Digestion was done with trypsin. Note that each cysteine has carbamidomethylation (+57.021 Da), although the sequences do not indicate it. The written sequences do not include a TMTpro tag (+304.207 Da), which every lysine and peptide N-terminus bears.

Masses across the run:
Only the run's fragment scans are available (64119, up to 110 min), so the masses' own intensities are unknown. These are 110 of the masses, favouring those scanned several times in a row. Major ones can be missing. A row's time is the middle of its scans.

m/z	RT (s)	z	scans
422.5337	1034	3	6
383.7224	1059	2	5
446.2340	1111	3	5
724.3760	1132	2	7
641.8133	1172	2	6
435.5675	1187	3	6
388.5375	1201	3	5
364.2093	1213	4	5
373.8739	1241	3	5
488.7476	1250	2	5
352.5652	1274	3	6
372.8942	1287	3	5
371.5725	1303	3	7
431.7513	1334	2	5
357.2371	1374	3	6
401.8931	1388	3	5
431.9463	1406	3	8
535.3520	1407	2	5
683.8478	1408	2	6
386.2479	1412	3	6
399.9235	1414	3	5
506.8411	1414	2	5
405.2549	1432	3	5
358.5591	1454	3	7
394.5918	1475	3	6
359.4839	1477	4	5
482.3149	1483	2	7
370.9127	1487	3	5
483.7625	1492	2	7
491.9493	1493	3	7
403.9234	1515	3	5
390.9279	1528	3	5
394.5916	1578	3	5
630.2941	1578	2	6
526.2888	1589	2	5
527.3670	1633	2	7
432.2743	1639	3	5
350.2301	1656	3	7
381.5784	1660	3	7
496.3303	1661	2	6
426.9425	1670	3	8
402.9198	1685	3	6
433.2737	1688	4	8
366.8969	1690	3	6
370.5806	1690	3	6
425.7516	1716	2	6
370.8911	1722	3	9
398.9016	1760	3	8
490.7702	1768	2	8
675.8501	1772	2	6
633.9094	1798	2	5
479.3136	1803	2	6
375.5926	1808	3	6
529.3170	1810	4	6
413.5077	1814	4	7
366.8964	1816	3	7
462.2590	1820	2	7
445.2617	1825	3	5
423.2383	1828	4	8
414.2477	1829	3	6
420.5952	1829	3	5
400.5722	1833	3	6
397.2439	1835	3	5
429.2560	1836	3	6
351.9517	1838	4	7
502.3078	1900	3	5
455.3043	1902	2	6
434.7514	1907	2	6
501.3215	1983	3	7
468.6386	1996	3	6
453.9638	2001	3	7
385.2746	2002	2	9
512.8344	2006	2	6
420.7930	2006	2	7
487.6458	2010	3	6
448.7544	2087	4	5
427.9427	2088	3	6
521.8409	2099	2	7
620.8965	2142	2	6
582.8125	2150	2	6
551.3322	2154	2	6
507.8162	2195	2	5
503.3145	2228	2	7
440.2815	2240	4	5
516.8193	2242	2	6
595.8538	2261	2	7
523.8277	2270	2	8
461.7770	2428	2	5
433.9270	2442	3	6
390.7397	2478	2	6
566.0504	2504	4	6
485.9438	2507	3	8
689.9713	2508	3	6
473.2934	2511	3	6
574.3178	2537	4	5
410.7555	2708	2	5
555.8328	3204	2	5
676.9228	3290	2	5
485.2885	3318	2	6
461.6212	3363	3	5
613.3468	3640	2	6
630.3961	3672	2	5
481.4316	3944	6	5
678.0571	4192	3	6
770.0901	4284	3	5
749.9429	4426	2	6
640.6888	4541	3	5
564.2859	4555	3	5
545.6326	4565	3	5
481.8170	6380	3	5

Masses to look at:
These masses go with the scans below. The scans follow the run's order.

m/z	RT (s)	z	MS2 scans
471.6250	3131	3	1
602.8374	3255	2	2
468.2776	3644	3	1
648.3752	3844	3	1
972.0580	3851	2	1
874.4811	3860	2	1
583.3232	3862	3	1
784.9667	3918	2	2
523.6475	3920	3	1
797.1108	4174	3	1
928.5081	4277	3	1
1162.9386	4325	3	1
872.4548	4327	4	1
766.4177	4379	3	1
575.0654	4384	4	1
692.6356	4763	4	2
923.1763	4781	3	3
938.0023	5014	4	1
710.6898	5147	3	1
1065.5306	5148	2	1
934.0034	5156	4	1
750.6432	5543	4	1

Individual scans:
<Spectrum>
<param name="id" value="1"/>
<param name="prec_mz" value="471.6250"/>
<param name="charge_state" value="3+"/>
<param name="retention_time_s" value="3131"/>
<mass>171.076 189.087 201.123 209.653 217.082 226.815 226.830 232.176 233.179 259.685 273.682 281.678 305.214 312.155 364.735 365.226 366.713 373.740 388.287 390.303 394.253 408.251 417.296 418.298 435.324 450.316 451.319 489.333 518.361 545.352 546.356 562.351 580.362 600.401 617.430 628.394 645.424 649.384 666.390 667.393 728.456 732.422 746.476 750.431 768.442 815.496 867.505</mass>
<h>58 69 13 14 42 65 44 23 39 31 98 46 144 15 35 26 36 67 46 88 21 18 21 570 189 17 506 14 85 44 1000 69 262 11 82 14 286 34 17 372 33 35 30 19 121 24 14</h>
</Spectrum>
Possible identities:
#1 LQVTSEK | 99%
Ion assignments: 171.08 is internal TS-H2O, 189.09 is internal TS, 201.12 is internal VT, 217.08 is internal SE, 281.68 is y2-H2O²⁺, 305.21 is tag ion, 390.30 is a1, 418.30 is b1, 451.32 is y1, 518.36 is a2, 546.36 is b2, 562.35 is y2-H2O, 580.36 is y2, 617.43 is a3, 628.39 is b3-NH3, 645.42 is b3, 649.38 is y3-H2O, 667.39 is y3, 728.46 is b4-H2O, 746.48 is b4, 750.43 is y4-H2O, 768.44 is y4, 815.50 is b5-H2O, 867.51 is y5

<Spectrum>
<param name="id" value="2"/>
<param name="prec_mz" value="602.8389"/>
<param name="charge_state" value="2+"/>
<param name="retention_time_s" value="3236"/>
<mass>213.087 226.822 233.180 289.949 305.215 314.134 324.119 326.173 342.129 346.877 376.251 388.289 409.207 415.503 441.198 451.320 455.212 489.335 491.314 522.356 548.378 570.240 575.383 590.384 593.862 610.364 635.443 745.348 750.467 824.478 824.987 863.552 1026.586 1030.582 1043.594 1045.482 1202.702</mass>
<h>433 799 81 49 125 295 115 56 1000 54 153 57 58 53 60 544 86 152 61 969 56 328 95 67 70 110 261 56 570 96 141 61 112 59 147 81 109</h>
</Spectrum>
Possible identities: not identified

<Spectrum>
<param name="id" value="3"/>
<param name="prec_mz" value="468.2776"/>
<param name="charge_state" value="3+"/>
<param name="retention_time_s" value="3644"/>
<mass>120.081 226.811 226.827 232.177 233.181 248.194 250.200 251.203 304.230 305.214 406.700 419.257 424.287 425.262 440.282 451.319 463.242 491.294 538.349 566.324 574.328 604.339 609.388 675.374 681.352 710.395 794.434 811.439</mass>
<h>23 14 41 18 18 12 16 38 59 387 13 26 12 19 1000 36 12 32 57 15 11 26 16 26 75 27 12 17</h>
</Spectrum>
Possible identities:
#1 NFDLASK | 90%
Ion assignments: 120.08 is Imm-F, 305.21 is tag ion, 419.26 is b1, 451.32 is y1, 538.35 is y2, 566.32 is b2, 609.39 is y3, 681.35 is b3, 794.43 is b4

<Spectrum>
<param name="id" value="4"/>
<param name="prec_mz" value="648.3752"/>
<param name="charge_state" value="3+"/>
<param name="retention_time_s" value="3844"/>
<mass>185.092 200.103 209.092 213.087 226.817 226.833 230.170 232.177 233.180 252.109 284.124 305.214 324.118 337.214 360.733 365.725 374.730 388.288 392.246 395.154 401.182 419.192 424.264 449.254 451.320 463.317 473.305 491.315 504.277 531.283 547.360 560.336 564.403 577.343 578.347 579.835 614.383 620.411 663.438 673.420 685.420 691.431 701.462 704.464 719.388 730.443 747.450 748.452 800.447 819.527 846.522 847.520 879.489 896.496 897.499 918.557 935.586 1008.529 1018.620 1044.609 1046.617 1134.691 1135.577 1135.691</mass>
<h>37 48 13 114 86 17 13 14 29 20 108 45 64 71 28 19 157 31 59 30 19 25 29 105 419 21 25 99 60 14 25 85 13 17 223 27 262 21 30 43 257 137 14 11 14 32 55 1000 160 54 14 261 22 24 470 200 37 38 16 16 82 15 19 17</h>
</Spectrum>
Possible identities:
#1 SVSLGVAQPDAYK | 99%
Ion assignments: 185.09 is internal PD-CO, 200.10 is internal AQ, 213.09 is internal PD, 284.12 is internal PDA, 305.21 is tag ion, 392.25 is b1, 449.25 is y5²⁺, 451.32 is y1, 463.32 is a2, 473.31 is b2-H2O, 491.32 is b2, 504.28 is y6-H2O²⁺, 560.34 is b3-H2O, 578.35 is b3, 614.38 is y2, 663.44 is a4, 673.42 is b4-H2O, 685.42 is y3, 691.43 is b4, 730.44 is b5-H2O, 748.45 is b5, 800.45 is y4, 819.53 is a6, 847.52 is b6, 879.49 is y5-H2O, 897.50 is y5, 918.56 is b7, 1008.53 is y6-NH3, 1018.62 is a8, 1046.62 is b8

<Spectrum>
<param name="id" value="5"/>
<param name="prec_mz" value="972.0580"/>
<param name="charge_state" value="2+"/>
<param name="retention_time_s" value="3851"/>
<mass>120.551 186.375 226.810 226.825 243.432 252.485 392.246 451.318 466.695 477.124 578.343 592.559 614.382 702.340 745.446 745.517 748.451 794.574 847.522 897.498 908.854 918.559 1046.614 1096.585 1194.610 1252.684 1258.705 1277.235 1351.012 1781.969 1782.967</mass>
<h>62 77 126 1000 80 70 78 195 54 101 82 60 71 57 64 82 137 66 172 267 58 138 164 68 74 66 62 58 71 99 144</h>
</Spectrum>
The same neutral mass as scan 4, in a different charge state and at about the same time. The peaks in common include scan 4's b3, b5, b6, b7, b8, y1, y2 and y5.
Possible identities:
#1 SVSLGVAQPDAYK | 99%
Ion assignments: 392.25 is b1, 451.32 is y1, 578.34 is b3, 614.38 is y2, 748.45 is b5, 847.52 is b6, 897.50 is y5, 918.56 is b7, 1046.61 is b8, 1096.59 is y7, 1252.68 is y9, 1258.71 is b10

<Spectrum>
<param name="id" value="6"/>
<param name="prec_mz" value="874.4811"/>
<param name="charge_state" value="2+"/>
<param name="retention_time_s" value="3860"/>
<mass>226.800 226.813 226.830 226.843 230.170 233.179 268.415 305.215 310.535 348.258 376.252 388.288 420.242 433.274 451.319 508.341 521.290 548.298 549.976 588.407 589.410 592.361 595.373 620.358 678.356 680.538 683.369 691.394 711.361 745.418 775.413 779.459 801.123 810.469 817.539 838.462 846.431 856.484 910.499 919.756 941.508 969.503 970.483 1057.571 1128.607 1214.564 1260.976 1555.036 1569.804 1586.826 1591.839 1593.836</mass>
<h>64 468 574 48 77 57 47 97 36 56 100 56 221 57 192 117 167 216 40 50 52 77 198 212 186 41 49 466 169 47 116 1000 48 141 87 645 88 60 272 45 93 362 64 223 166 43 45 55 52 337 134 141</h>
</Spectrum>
Possible identities:
#1 DTVAFMPSSGK | 99%
Ion assignments: 305.22 is tag ion, 420.24 is b1, 451.32 is y1, 508.34 is y2, 521.29 is b2, 592.36 is a3, 595.37 is y3, 620.36 is b3, 691.39 is b4, 779.46 is y5, 810.47 is a5, 838.46 is b5, 910.50 is y6, 941.51 is a6, 969.50 is b6, 1057.57 is y7, 1128.61 is y8

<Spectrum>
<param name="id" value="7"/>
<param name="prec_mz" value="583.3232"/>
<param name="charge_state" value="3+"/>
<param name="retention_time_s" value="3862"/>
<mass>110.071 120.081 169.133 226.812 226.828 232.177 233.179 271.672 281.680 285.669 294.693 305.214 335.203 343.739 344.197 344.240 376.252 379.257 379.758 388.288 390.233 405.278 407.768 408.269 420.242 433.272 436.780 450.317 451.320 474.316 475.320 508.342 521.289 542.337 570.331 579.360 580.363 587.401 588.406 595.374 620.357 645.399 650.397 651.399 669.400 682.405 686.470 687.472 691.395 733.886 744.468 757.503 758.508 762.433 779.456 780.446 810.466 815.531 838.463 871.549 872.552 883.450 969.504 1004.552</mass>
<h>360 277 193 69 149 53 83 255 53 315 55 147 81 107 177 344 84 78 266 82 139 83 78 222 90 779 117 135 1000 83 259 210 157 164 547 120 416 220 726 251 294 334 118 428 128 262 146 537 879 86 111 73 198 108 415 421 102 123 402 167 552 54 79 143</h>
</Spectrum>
Same neutral mass as scan 6, at another charge and at about the same time. The peaks in common include that scan's b3, b4, b5, b6, y1, y2, y3 and y5.
Possible identities:
#1 DTVAFMPSSGK | 99%
Ion assignments: 120.08 is Imm-F, 305.21 is tag ion, 390.23 is y5²⁺, 420.24 is b1, 451.32 is y1, 508.34 is y2, 521.29 is b2, 595.37 is y3, 620.36 is b3, 682.41 is y4, 691.40 is b4, 762.43 is y5-NH3, 779.46 is y5, 810.47 is a5, 838.46 is b5, 969.50 is b6
Further peaks fit a co-eluting peptide: QHVPVFVTDEMVGHK (4+, m/z 583.57): 570.33 is b2, 645.40 is y3, 669.40 is b3, 744.47 is y4, 1004.55 is y6

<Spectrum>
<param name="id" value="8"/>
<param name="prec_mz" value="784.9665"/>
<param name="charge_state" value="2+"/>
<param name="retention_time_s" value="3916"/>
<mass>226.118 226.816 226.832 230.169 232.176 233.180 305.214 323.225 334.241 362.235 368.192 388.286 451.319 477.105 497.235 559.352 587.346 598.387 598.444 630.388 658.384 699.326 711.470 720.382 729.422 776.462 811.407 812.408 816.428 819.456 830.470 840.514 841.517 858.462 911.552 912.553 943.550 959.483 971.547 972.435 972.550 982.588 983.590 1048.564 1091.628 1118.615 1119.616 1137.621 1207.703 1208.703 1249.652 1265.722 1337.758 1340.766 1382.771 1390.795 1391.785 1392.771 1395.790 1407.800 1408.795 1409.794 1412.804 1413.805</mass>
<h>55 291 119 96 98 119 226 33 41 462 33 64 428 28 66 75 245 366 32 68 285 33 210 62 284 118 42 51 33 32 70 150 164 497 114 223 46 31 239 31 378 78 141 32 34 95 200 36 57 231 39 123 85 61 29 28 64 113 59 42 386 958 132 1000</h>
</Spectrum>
Possible identities:
#1 GPQAAEIFK | 99%
Ion assignments: 305.21 is tag ion, 334.24 is a1, 362.24 is b1, 368.19 is internal PQAA, 451.32 is y1, 497.24 is internal PQAAE, 559.35 is a3, 587.35 is b3, 598.39 is y2, 630.39 is a4, 658.38 is b4, 711.47 is y3, 729.42 is b5, 830.47 is a6, 840.51 is y4, 858.46 is b6, 911.55 is y5, 943.55 is a7, 971.55 is b7, 982.59 is y6, 1118.62 is b8, 1207.70 is y8

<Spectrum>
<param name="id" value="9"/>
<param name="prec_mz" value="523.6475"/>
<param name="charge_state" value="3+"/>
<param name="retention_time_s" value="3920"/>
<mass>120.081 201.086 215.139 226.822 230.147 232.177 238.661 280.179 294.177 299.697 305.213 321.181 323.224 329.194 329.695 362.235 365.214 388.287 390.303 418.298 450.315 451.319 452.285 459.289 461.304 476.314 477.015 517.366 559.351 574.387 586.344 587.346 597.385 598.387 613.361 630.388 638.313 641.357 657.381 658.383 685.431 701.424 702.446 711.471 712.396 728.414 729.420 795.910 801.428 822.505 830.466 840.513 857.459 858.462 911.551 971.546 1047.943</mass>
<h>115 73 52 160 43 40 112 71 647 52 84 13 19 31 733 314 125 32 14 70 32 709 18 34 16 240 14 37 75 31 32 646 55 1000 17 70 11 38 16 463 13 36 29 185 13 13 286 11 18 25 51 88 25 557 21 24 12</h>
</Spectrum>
The same neutral mass as scan 8, at another charge and at about the same time. Shared peaks include that scan's b5, b6, b7, y1, y2, y3, y4 and y5.
Possible identities:
#1 GPQAAEIFK | 99%
Ion assignments: 120.08 is Imm-F, 201.09 is internal AE, 299.70 is y2²⁺, 305.21 is tag ion, 362.24 is b1, 451.32 is y1, 459.29 is b2, 559.35 is a3, 587.35 is b3, 598.39 is y2, 630.39 is a4, 641.36 is b4-NH3, 658.38 is b4, 701.42 is a5, 711.47 is y3, 712.40 is b5-NH3, 729.42 is b5, 822.51 is y4-H2O, 830.47 is a6, 840.51 is y4, 858.46 is b6, 911.55 is y5, 971.55 is b7

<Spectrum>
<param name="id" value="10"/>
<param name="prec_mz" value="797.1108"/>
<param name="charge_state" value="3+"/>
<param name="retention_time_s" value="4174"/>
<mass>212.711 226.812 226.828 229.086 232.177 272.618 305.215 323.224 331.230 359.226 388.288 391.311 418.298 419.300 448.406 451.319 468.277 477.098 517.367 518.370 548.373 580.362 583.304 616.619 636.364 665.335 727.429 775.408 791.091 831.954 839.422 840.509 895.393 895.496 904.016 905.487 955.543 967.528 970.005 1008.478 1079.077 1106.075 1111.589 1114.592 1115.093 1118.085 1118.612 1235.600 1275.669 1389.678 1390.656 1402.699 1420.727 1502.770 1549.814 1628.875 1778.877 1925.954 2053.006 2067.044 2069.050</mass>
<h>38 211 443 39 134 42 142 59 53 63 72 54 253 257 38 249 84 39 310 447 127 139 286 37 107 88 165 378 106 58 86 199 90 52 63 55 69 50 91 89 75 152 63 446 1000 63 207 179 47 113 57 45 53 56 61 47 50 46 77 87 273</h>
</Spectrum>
Possible identities:
#1 YDQQKYDIFEK | 99%
Ion assignments: 305.22 is tag ion, 451.32 is y1, 468.28 is b1, 580.36 is y2, 583.30 is b2, 636.36 is b5²⁺, 727.43 is y3, 775.41 is b7²⁺, 831.95 is b8²⁺, 839.42 is b4, 840.51 is y4, 895.50 is y9-NH3²⁺, 904.02 is y9²⁺, 905.49 is b9²⁺, 955.54 is y5, 970.01 is b10²⁺, 1118.61 is y6, 1549.81 is b7

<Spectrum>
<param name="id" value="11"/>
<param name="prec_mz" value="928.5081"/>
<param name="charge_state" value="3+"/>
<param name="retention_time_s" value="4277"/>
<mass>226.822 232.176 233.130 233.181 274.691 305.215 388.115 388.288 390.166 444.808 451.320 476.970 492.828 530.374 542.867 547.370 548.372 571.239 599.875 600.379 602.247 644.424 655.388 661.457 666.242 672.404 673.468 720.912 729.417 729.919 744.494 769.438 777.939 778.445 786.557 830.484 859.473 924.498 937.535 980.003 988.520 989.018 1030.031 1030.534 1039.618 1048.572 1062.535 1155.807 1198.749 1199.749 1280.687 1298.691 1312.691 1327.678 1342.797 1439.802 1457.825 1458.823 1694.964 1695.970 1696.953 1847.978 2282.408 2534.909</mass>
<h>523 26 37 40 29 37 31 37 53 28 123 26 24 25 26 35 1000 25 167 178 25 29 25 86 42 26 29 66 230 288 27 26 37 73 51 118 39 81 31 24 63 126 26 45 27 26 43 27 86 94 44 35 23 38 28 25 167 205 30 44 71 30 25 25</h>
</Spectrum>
Possible identities:
#1 RLVITPVDGSDPYEEM[Oxidation]IPK | 99%
Ion assignments: 274.69 is y2²⁺, 305.22 is tag ion, 390.17 is internal PYE, 451.32 is y1, 492.83 is b6²⁺, 548.37 is y2, 571.24 is internal PVDGSD, 599.88 is b8²⁺, 600.38 is b8²⁺ iso1, 644.42 is y3-NH3, 661.46 is y3, 666.24 is internal PYEEM[Oxidation], 673.47 is b3, 720.91 is b11-NH3²⁺, 729.42 is b11²⁺, 729.92 is b11²⁺ iso1, 744.49 is y4-CH4SO, 769.44 is b12-NH3²⁺, 777.94 is b12²⁺, 786.56 is b4, 859.47 is b13²⁺, 937.54 is y5, 980.00 is b15-NH3²⁺, 988.52 is b15²⁺, 989.02 is b15²⁺ iso1, 1048.57 is y6-H2O, 1198.75 is b8, 1199.75 is b8 iso1, 1342.80 is b10, 1439.80 is b11-H2O, 1457.83 is b11, 1458.82 is b11 iso1

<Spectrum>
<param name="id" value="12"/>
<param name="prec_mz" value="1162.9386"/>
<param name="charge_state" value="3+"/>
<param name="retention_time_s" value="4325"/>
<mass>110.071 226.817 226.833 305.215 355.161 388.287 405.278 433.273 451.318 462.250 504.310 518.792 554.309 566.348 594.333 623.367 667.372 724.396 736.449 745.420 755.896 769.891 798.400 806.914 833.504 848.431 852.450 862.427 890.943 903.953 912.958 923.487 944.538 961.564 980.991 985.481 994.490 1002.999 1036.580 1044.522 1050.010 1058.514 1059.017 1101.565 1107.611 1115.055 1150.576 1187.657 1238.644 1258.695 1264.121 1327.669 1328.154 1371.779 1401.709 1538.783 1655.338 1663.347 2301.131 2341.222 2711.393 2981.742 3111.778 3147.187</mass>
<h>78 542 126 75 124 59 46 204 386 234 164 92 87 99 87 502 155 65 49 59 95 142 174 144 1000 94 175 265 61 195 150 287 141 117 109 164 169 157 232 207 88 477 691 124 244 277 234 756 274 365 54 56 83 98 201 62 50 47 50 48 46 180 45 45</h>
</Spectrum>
Possible identities:
#1 QAYGQALAMYHGQTYQIAPEQPLGDK | 99%
Ion assignments: 110.07 is Imm-H, 305.22 is tag ion, 355.16 is internal PEQ, 405.28 is a1, 433.27 is b1, 451.32 is y1, 504.31 is b2, 566.35 is y2, 594.33 is y8²⁺, 623.37 is y3, 667.37 is b3, 724.40 is b4, 736.45 is y4, 769.89 is b11²⁺, 798.40 is b12²⁺, 833.50 is y5, 852.45 is b5, 862.43 is b13²⁺, 903.95 is b14-H2O²⁺, 912.96 is b14²⁺, 923.49 is b6, 944.54 is y6-NH3, 961.56 is y6, 985.48 is b15-H2O²⁺, 994.49 is b15²⁺, 1036.58 is b7, 1050.01 is b16-NH3²⁺, 1058.51 is b16²⁺, 1059.02 is b16²⁺ iso1, 1107.61 is b8, 1115.06 is b17²⁺, 1150.58 is b18²⁺, 1187.66 is y8, 1238.64 is b9, 1258.70 is y9, 1371.78 is y10, 1401.71 is b10, 1538.78 is b11

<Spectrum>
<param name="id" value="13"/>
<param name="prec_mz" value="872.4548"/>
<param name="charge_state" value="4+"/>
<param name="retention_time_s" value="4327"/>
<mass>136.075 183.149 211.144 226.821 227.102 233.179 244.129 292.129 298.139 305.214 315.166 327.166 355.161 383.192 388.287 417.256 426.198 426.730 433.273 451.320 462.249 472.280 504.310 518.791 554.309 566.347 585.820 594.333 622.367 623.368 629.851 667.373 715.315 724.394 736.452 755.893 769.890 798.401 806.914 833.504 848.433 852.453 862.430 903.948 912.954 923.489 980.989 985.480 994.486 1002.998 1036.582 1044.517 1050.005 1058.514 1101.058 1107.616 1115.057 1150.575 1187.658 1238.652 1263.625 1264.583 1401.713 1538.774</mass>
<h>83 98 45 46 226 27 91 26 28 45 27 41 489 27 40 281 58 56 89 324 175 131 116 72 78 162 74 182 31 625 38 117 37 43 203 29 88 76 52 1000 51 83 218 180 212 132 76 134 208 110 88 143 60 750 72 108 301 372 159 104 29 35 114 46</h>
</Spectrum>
Same neutral mass as scan 12, in a different charge state and at about the same time. The peaks in common include scan 12's b18²⁺, y1, y2, y3, y4, y5, y8 and y8²⁺.
Possible identities:
#1 QAYGQALAMYHGQTYQIAPEQPLGDK | 99%
Ion assignments: 136.08 is Imm-Y, 183.15 is internal PL-CO, 211.14 is internal PL, 227.10 is internal PE, 292.13 is internal YQ, 298.14 is internal APE, 305.21 is tag ion, 355.16 is internal PEQ, 383.19 is internal PLGD, 417.26 is y5²⁺, 426.20 is internal APEQ, 433.27 is b1, 451.32 is y1, 472.28 is y6-H2O²⁺, 504.31 is b2, 566.35 is y2, 585.82 is y8-NH3²⁺, 594.33 is y8²⁺, 623.37 is y3, 629.85 is y9²⁺, 667.37 is b3, 724.39 is b4, 736.45 is y4, 769.89 is b11²⁺, 798.40 is b12²⁺, 833.50 is y5, 852.45 is b5, 862.43 is b13²⁺, 903.95 is b14-H2O²⁺, 912.95 is b14²⁺, 923.49 is b6, 985.48 is b15-H2O²⁺, 994.49 is b15²⁺, 1036.58 is b7, 1050.01 is b16-NH3²⁺, 1058.51 is b16²⁺, 1107.62 is b8, 1115.06 is b17²⁺, 1150.58 is b18²⁺, 1187.66 is y8, 1238.65 is b9, 1263.63 is b20²⁺, 1401.71 is b10, 1538.77 is b11

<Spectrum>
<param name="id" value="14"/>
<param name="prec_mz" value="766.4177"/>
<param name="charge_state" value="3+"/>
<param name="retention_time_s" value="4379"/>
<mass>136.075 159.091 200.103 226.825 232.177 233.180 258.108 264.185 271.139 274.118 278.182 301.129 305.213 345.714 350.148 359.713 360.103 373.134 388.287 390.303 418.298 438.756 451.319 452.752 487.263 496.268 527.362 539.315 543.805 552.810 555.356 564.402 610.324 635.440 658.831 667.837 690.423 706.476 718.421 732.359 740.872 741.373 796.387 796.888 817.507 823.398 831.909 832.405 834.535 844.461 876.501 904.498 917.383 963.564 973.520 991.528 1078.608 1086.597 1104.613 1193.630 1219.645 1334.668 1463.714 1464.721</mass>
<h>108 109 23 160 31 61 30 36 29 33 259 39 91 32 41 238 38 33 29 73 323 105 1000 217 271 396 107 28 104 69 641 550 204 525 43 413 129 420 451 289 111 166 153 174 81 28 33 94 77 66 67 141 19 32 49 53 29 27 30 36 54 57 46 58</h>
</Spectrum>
Possible identities:
#1 LHYWSLDDEQAAIK | 99%
Ion assignments: 136.08 is Imm-Y, 159.09 is Imm-W, 200.10 is internal QA, 258.11 is internal EQ, 271.14 is internal QAA, 274.12 is internal WS, 278.18 is b2²⁺, 301.13 is internal HY, 305.21 is tag ion, 350.15 is internal YW, 359.71 is b3²⁺, 360.10 is internal DDE, 373.13 is internal DEQ, 390.30 is a1, 418.30 is b1, 451.32 is y1, 452.75 is b4²⁺, 487.26 is b5-H2O²⁺, 496.27 is b5²⁺, 527.36 is a2, 543.81 is b6-H2O²⁺, 552.81 is b6²⁺, 555.36 is b2, 564.40 is y2, 610.32 is b7²⁺, 635.44 is y3, 658.83 is b8-H2O²⁺, 667.84 is b8²⁺, 690.42 is a3, 706.48 is y4, 718.42 is b3, 732.36 is b9²⁺, 796.39 is b10²⁺, 796.89 is b10²⁺ iso1, 817.51 is y5-NH3, 823.40 is b11-NH3²⁺, 831.91 is b11²⁺, 834.54 is y5, 876.50 is a4, 904.50 is b4, 973.52 is b5-H2O, 991.53 is b5, 1078.61 is y7, 1086.60 is b6-H2O, 1104.61 is b6, 1193.63 is y8, 1219.65 is b7, 1334.67 is b8, 1463.71 is b9, 1464.72 is b9 iso1

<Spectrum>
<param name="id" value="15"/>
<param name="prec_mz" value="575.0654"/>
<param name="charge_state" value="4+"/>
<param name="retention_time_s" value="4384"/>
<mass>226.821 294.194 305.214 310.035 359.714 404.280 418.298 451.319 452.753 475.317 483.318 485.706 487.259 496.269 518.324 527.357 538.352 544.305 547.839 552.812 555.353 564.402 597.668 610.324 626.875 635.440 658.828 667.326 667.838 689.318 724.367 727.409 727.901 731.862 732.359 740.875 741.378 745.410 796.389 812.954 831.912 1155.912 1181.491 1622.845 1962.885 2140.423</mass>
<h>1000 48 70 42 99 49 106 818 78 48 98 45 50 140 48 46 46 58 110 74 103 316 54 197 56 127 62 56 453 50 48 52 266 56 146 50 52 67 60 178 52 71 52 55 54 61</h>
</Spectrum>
Same neutral mass as scan 14, in a different charge state and at about the same time. The peaks in common include scan 14's b7²⁺, b8²⁺, b9²⁺, b10²⁺, b11²⁺, y1, y2 and y3.
Possible identities:
#1 LHYWSLDDEQAAIK | 99%
Ion assignments: 305.21 is tag ion, 359.71 is b3²⁺, 418.30 is b1, 451.32 is y1, 452.75 is b4²⁺, 487.26 is b5-H2O²⁺, 496.27 is b5²⁺, 527.36 is a2, 552.81 is b6²⁺, 555.35 is b2, 564.40 is y2, 610.32 is b7²⁺, 635.44 is y3, 658.83 is b8-H2O²⁺, 667.84 is b8²⁺, 732.36 is b9²⁺, 796.39 is b10²⁺, 831.91 is b11²⁺

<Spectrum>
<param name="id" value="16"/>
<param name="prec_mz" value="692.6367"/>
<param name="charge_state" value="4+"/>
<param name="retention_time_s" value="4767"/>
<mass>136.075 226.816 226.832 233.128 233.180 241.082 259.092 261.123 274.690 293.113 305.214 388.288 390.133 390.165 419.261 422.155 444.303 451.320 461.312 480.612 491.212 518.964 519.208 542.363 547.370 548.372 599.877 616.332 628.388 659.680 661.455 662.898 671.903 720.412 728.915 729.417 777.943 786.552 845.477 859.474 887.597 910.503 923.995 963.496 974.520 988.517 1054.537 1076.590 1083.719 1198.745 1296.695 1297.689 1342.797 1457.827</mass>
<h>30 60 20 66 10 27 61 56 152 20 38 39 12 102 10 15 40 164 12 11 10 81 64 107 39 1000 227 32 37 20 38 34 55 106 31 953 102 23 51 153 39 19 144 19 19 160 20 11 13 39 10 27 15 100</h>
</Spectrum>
Against scan 11, this peptide measures about 15.98 Da lighter. Recurring here: that scan's b11²⁺, b12²⁺, b13²⁺, b15²⁺, y1, y2, y2²⁺ and y3.
Possible identities:
#1 RLVITPVDGSDPYEEMIPK | 99%
Ion assignments: 136.08 is Imm-Y, 233.13 is internal PY-CO, 241.08 is internal EE-H2O, 259.09 is internal EE, 261.12 is internal PY, 274.69 is y2²⁺, 293.11 is internal YE, 305.21 is tag ion, 390.13 is internal EEM, 390.17 is internal PYE, 422.16 is internal YEE, 444.30 is b5²⁺, 451.32 is y1, 461.31 is b1, 519.21 is internal PYEE, 542.36 is b7²⁺, 548.37 is y2, 599.88 is b8²⁺, 628.39 is b9²⁺, 661.46 is y3, 662.90 is b10-H2O²⁺, 671.90 is b10²⁺, 720.41 is b11-H2O²⁺, 729.42 is b11²⁺, 777.94 is b12²⁺, 786.55 is b4, 859.47 is b13²⁺, 887.60 is b5, 924.00 is b14²⁺, 988.52 is b15²⁺, 1083.72 is b7, 1198.75 is b8, 1342.80 is b10, 1457.83 is b11

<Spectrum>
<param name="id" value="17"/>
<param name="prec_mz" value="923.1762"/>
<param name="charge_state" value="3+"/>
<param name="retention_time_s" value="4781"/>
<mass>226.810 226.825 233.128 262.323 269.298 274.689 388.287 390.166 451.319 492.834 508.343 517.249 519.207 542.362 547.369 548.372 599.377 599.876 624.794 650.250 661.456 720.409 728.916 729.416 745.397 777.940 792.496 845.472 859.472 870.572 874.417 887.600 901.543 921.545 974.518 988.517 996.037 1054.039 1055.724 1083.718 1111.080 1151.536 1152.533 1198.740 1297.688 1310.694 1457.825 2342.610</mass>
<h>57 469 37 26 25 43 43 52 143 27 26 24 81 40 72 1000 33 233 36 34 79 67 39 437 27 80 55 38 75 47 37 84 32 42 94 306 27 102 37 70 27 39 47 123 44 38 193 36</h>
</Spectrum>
Same neutral mass as scan 16, in a different charge state and at about the same time. Recurring here: that scan's b11²⁺, b12²⁺, b13²⁺, b15²⁺, y1, y2, y2²⁺ and y3.
Possible identities:
#1 RLVITPVDGSDPYEEMIPK | 99%
Ion assignments: 274.69 is y2²⁺, 390.17 is internal PYE, 451.32 is y1, 492.83 is b6²⁺, 519.21 is internal PYEE, 542.36 is b7²⁺, 548.37 is y2, 599.88 is b8²⁺, 650.25 is internal PYEEM, 661.46 is y3, 720.41 is b11-H2O²⁺, 729.42 is b11²⁺, 777.94 is b12²⁺, 792.50 is y4, 859.47 is b13²⁺, 870.57 is b5-NH3, 887.60 is b5, 921.55 is y5, 988.52 is b15²⁺, 1054.04 is b16²⁺, 1055.72 is a7, 1083.72 is b7, 1198.74 is b8, 1310.69 is y8, 1457.83 is b11

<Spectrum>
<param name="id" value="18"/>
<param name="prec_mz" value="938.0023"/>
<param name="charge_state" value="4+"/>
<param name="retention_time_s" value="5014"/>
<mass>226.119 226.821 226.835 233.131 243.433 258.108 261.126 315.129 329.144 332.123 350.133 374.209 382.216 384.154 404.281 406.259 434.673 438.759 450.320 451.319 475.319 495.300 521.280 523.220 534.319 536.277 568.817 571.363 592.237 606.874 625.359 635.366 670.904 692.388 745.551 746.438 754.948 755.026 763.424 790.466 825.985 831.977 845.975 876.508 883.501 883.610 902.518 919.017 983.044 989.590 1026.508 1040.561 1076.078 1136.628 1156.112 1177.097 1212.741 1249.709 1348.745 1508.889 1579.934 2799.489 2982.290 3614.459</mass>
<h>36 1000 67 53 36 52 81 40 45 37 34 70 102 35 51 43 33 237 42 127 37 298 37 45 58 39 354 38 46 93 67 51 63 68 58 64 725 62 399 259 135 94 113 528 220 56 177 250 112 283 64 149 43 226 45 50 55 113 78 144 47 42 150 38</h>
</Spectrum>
Possible identities:
#1 TQTGALIM[Oxidation]IFDSADGAADAAPAQAEEKK | 99%
Ion assignments: 233.13 is internal IM[Oxidation]-CO, 258.11 is internal AAD, 261.13 is internal IM[Oxidation], 315.13 is internal ADGA, 329.14 is internal QAE, 332.12 is internal FDS-H2O, 350.13 is internal FDS, 374.21 is internal LIM[Oxidation], 406.26 is b1, 451.32 is y1, 521.28 is internal IM[Oxidation]IF, 523.22 is internal M[Oxidation]IFD, 534.32 is b2, 606.87 is y5²⁺, 635.37 is b3, 670.90 is y6²⁺, 692.39 is b4, 746.44 is y8-NH3²⁺, 754.95 is y8²⁺, 763.42 is b5, 790.47 is y9²⁺, 825.99 is y10²⁺, 876.51 is b6, 883.50 is y11²⁺, 919.02 is y12²⁺, 983.04 is y14²⁺, 989.59 is b7, 1040.56 is y15²⁺, 1076.08 is y16²⁺, 1136.63 is b8, 1177.10 is y18²⁺, 1212.74 is y5, 1249.71 is b9, 1508.89 is y8, 1579.93 is y9

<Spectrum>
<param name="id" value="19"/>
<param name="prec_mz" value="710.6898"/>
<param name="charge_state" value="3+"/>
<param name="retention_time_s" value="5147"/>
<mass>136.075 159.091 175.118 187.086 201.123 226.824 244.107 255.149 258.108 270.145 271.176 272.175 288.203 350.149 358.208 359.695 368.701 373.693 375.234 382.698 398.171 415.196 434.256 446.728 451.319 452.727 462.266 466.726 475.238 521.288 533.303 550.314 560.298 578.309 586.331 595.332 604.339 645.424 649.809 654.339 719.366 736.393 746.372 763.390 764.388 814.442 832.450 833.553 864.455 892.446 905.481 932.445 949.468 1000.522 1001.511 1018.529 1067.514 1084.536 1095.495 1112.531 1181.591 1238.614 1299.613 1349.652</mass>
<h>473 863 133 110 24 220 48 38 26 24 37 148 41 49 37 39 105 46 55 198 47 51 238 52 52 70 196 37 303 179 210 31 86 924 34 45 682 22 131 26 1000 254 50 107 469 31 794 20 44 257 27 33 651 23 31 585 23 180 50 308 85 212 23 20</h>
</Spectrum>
Possible identities:
#1 ESGWQGYWIDAASSLR | 99%
Ion assignments: 136.08 is Imm-Y, 159.09 is Imm-W, 175.12 is y1, 201.12 is internal SL, 244.11 is internal GW, 258.11 is internal DAA, 271.18 is y2-NH3, 288.20 is y2, 350.15 is internal YW, 358.21 is y3-NH3, 375.23 is y3, 415.20 is internal WID, 434.26 is b1, 462.27 is y4, 521.29 is b2, 533.30 is y5, 550.31 is a3, 560.30 is b3-H2O, 578.31 is b3, 586.33 is y6-H2O, 604.34 is y6, 719.37 is y7, 736.39 is a4, 746.37 is b4-H2O, 764.39 is b4, 814.44 is y8-H2O, 832.45 is y8, 864.46 is a5, 892.45 is b5, 932.45 is b6-NH3, 949.47 is b6, 1000.52 is y9-H2O, 1001.51 is y9-NH3, 1018.53 is y9, 1084.54 is a7, 1095.50 is b7-NH3, 1112.53 is b7, 1181.59 is y10, 1238.61 is y11, 1349.65 is y12-NH3

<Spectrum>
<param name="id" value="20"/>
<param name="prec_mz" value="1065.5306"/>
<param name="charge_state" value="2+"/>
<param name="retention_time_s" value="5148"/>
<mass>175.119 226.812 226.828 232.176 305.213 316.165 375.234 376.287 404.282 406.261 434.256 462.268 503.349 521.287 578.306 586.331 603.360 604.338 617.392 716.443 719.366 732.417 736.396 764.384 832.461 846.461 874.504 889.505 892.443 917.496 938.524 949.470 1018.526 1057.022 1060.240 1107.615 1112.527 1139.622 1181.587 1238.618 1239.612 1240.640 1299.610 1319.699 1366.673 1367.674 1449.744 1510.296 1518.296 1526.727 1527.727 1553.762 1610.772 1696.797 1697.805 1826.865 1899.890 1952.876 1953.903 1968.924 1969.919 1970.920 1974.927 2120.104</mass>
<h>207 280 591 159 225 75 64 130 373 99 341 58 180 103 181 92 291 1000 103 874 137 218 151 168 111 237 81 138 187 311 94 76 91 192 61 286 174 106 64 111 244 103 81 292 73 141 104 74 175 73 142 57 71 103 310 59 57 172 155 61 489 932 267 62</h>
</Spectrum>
The same neutral mass as scan 19, at another charge and at about the same time. The peaks in common include scan 19's y3, y4, y6, y7, y8, y9, y10 and y11.
Possible identities:
#1 ESGWQGYWIDAASSLR | 99%
Ion assignments: 175.12 is y1, 305.21 is tag ion, 375.23 is y3, 406.26 is a1, 434.26 is b1, 462.27 is y4, 521.29 is b2, 578.31 is b3, 586.33 is y6-H2O, 604.34 is y6, 719.37 is y7, 736.40 is a4, 764.38 is b4, 832.46 is y8, 892.44 is b5, 949.47 is b6, 1018.53 is y9, 1057.02 is precursor-NH3²⁺, 1112.53 is b7, 1181.59 is y10, 1238.62 is y11, 1366.67 is y12, 1526.73 is b10, 1696.80 is y15
Further peaks fit a co-eluting peptide: VVNDNAPQTAKEPDYLDIPAFLR (3+, m/z 1065.58): 503.35 is b2, 603.36 is y5, 617.39 is b3, 716.44 is y6, 732.42 is b4, 846.46 is b5, 917.50 is b6, 1107.62 is y9, 1319.70 is y11

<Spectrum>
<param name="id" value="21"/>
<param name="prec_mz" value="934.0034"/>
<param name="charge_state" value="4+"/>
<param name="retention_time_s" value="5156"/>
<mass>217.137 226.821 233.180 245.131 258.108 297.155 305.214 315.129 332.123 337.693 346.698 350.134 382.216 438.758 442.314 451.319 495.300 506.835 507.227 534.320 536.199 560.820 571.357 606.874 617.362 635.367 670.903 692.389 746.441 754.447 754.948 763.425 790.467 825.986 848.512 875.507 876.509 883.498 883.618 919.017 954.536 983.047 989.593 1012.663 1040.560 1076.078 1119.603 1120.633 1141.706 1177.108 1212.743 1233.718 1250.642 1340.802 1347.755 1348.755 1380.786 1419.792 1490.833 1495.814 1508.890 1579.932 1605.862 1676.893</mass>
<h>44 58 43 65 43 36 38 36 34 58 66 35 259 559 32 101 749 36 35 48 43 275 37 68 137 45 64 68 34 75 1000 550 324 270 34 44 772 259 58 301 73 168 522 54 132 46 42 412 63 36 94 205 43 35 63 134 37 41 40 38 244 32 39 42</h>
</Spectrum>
Compared with scan 18, the neutral mass is about 16.00 Da lighter. Shared peaks include scan 18's y9²⁺, y10²⁺, y11²⁺, y12²⁺, y14²⁺, y15²⁺, y16²⁺ and y18²⁺. Shifted by that mass: scan 18's b8 to 1120.63, b9 to 1233.72.
Possible identities:
#1 TQTGALIMIFDSADGAADAAPAQAEEKK | 99%
Ion assignments: 217.14 is internal IM-CO, 245.13 is internal IM, 258.11 is internal AAD, 297.16 is internal PAQ, 305.21 is tag ion, 315.13 is internal ADGA, 332.12 is internal FDS-H2O, 350.13 is internal FDS, 442.31 is y2²⁺, 451.32 is y1, 506.84 is y3²⁺, 507.23 is internal MIFD, 534.32 is b2, 571.36 is y4²⁺, 606.87 is y5²⁺, 617.36 is b3-H2O, 635.37 is b3, 670.90 is y6²⁺, 692.39 is b4, 746.44 is y8-NH3²⁺, 754.95 is y8²⁺, 763.43 is b5, 790.47 is y9²⁺, 825.99 is y10²⁺, 848.51 is a6, 876.51 is b6, 883.50 is y11²⁺, 883.62 is y2, 919.02 is y12²⁺, 954.54 is y13²⁺, 983.05 is y14²⁺, 989.59 is b7, 1012.66 is y3, 1040.56 is y15²⁺, 1076.08 is y16²⁺, 1119.60 is y17²⁺, 1120.63 is b8, 1141.71 is y4, 1177.11 is y18²⁺, 1212.74 is y5, 1233.72 is b9, 1250.64 is y19²⁺, 1340.80 is y6, 1380.79 is b10, 1495.81 is b11, 1508.89 is y8, 1579.93 is y9

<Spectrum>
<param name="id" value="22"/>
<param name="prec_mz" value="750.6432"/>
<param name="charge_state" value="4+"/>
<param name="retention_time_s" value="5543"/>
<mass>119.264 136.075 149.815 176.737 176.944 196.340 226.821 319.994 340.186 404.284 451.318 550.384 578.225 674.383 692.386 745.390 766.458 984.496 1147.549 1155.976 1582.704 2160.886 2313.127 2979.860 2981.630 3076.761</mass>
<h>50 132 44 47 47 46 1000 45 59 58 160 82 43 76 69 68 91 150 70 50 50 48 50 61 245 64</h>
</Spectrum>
Possible identities:
#1 VSGGSYEYFEGMGLPELISEVK | 90%
Ion assignments: 136.08 is Imm-Y, 340.19 is internal LPE, 404.28 is b1, 451.32 is y1, 550.38 is y2, 674.38 is b5-H2O, 692.39 is b5, 766.46 is y4, 984.50 is b7, 1147.55 is b8

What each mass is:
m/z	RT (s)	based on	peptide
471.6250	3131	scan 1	LQVTSEK
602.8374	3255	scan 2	unknown
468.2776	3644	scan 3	NFDLASK
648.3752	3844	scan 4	SVSLGVAQPDAYK
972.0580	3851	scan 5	SVSLGVAQPDAYK
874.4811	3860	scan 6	DTVAFMPSSGK
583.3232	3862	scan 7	DTVAFMPSSGK
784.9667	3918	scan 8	GPQAAEIFK
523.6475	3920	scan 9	GPQAAEIFK
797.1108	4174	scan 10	YDQQKYDIFEK
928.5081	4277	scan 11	RLVITPVDGSDPYEEM[Oxidation]IPK
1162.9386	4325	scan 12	QAYGQALAMYHGQTYQIAPEQPLGDK
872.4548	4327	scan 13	QAYGQALAMYHGQTYQIAPEQPLGDK
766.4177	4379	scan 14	LHYWSLDDEQAAIK
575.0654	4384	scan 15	LHYWSLDDEQAAIK
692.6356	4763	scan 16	RLVITPVDGSDPYEEMIPK
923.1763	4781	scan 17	RLVITPVDGSDPYEEMIPK
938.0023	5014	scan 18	TQTGALIM[Oxidation]IFDSADGAADAAPAQAEEKK
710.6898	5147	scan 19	ESGWQGYWIDAASSLR
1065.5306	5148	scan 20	ESGWQGYWIDAASSLR
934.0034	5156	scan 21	TQTGALIMIFDSADGAADAAPAQAEEKK
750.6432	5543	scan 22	VSGGSYEYFEGMGLPELISEVK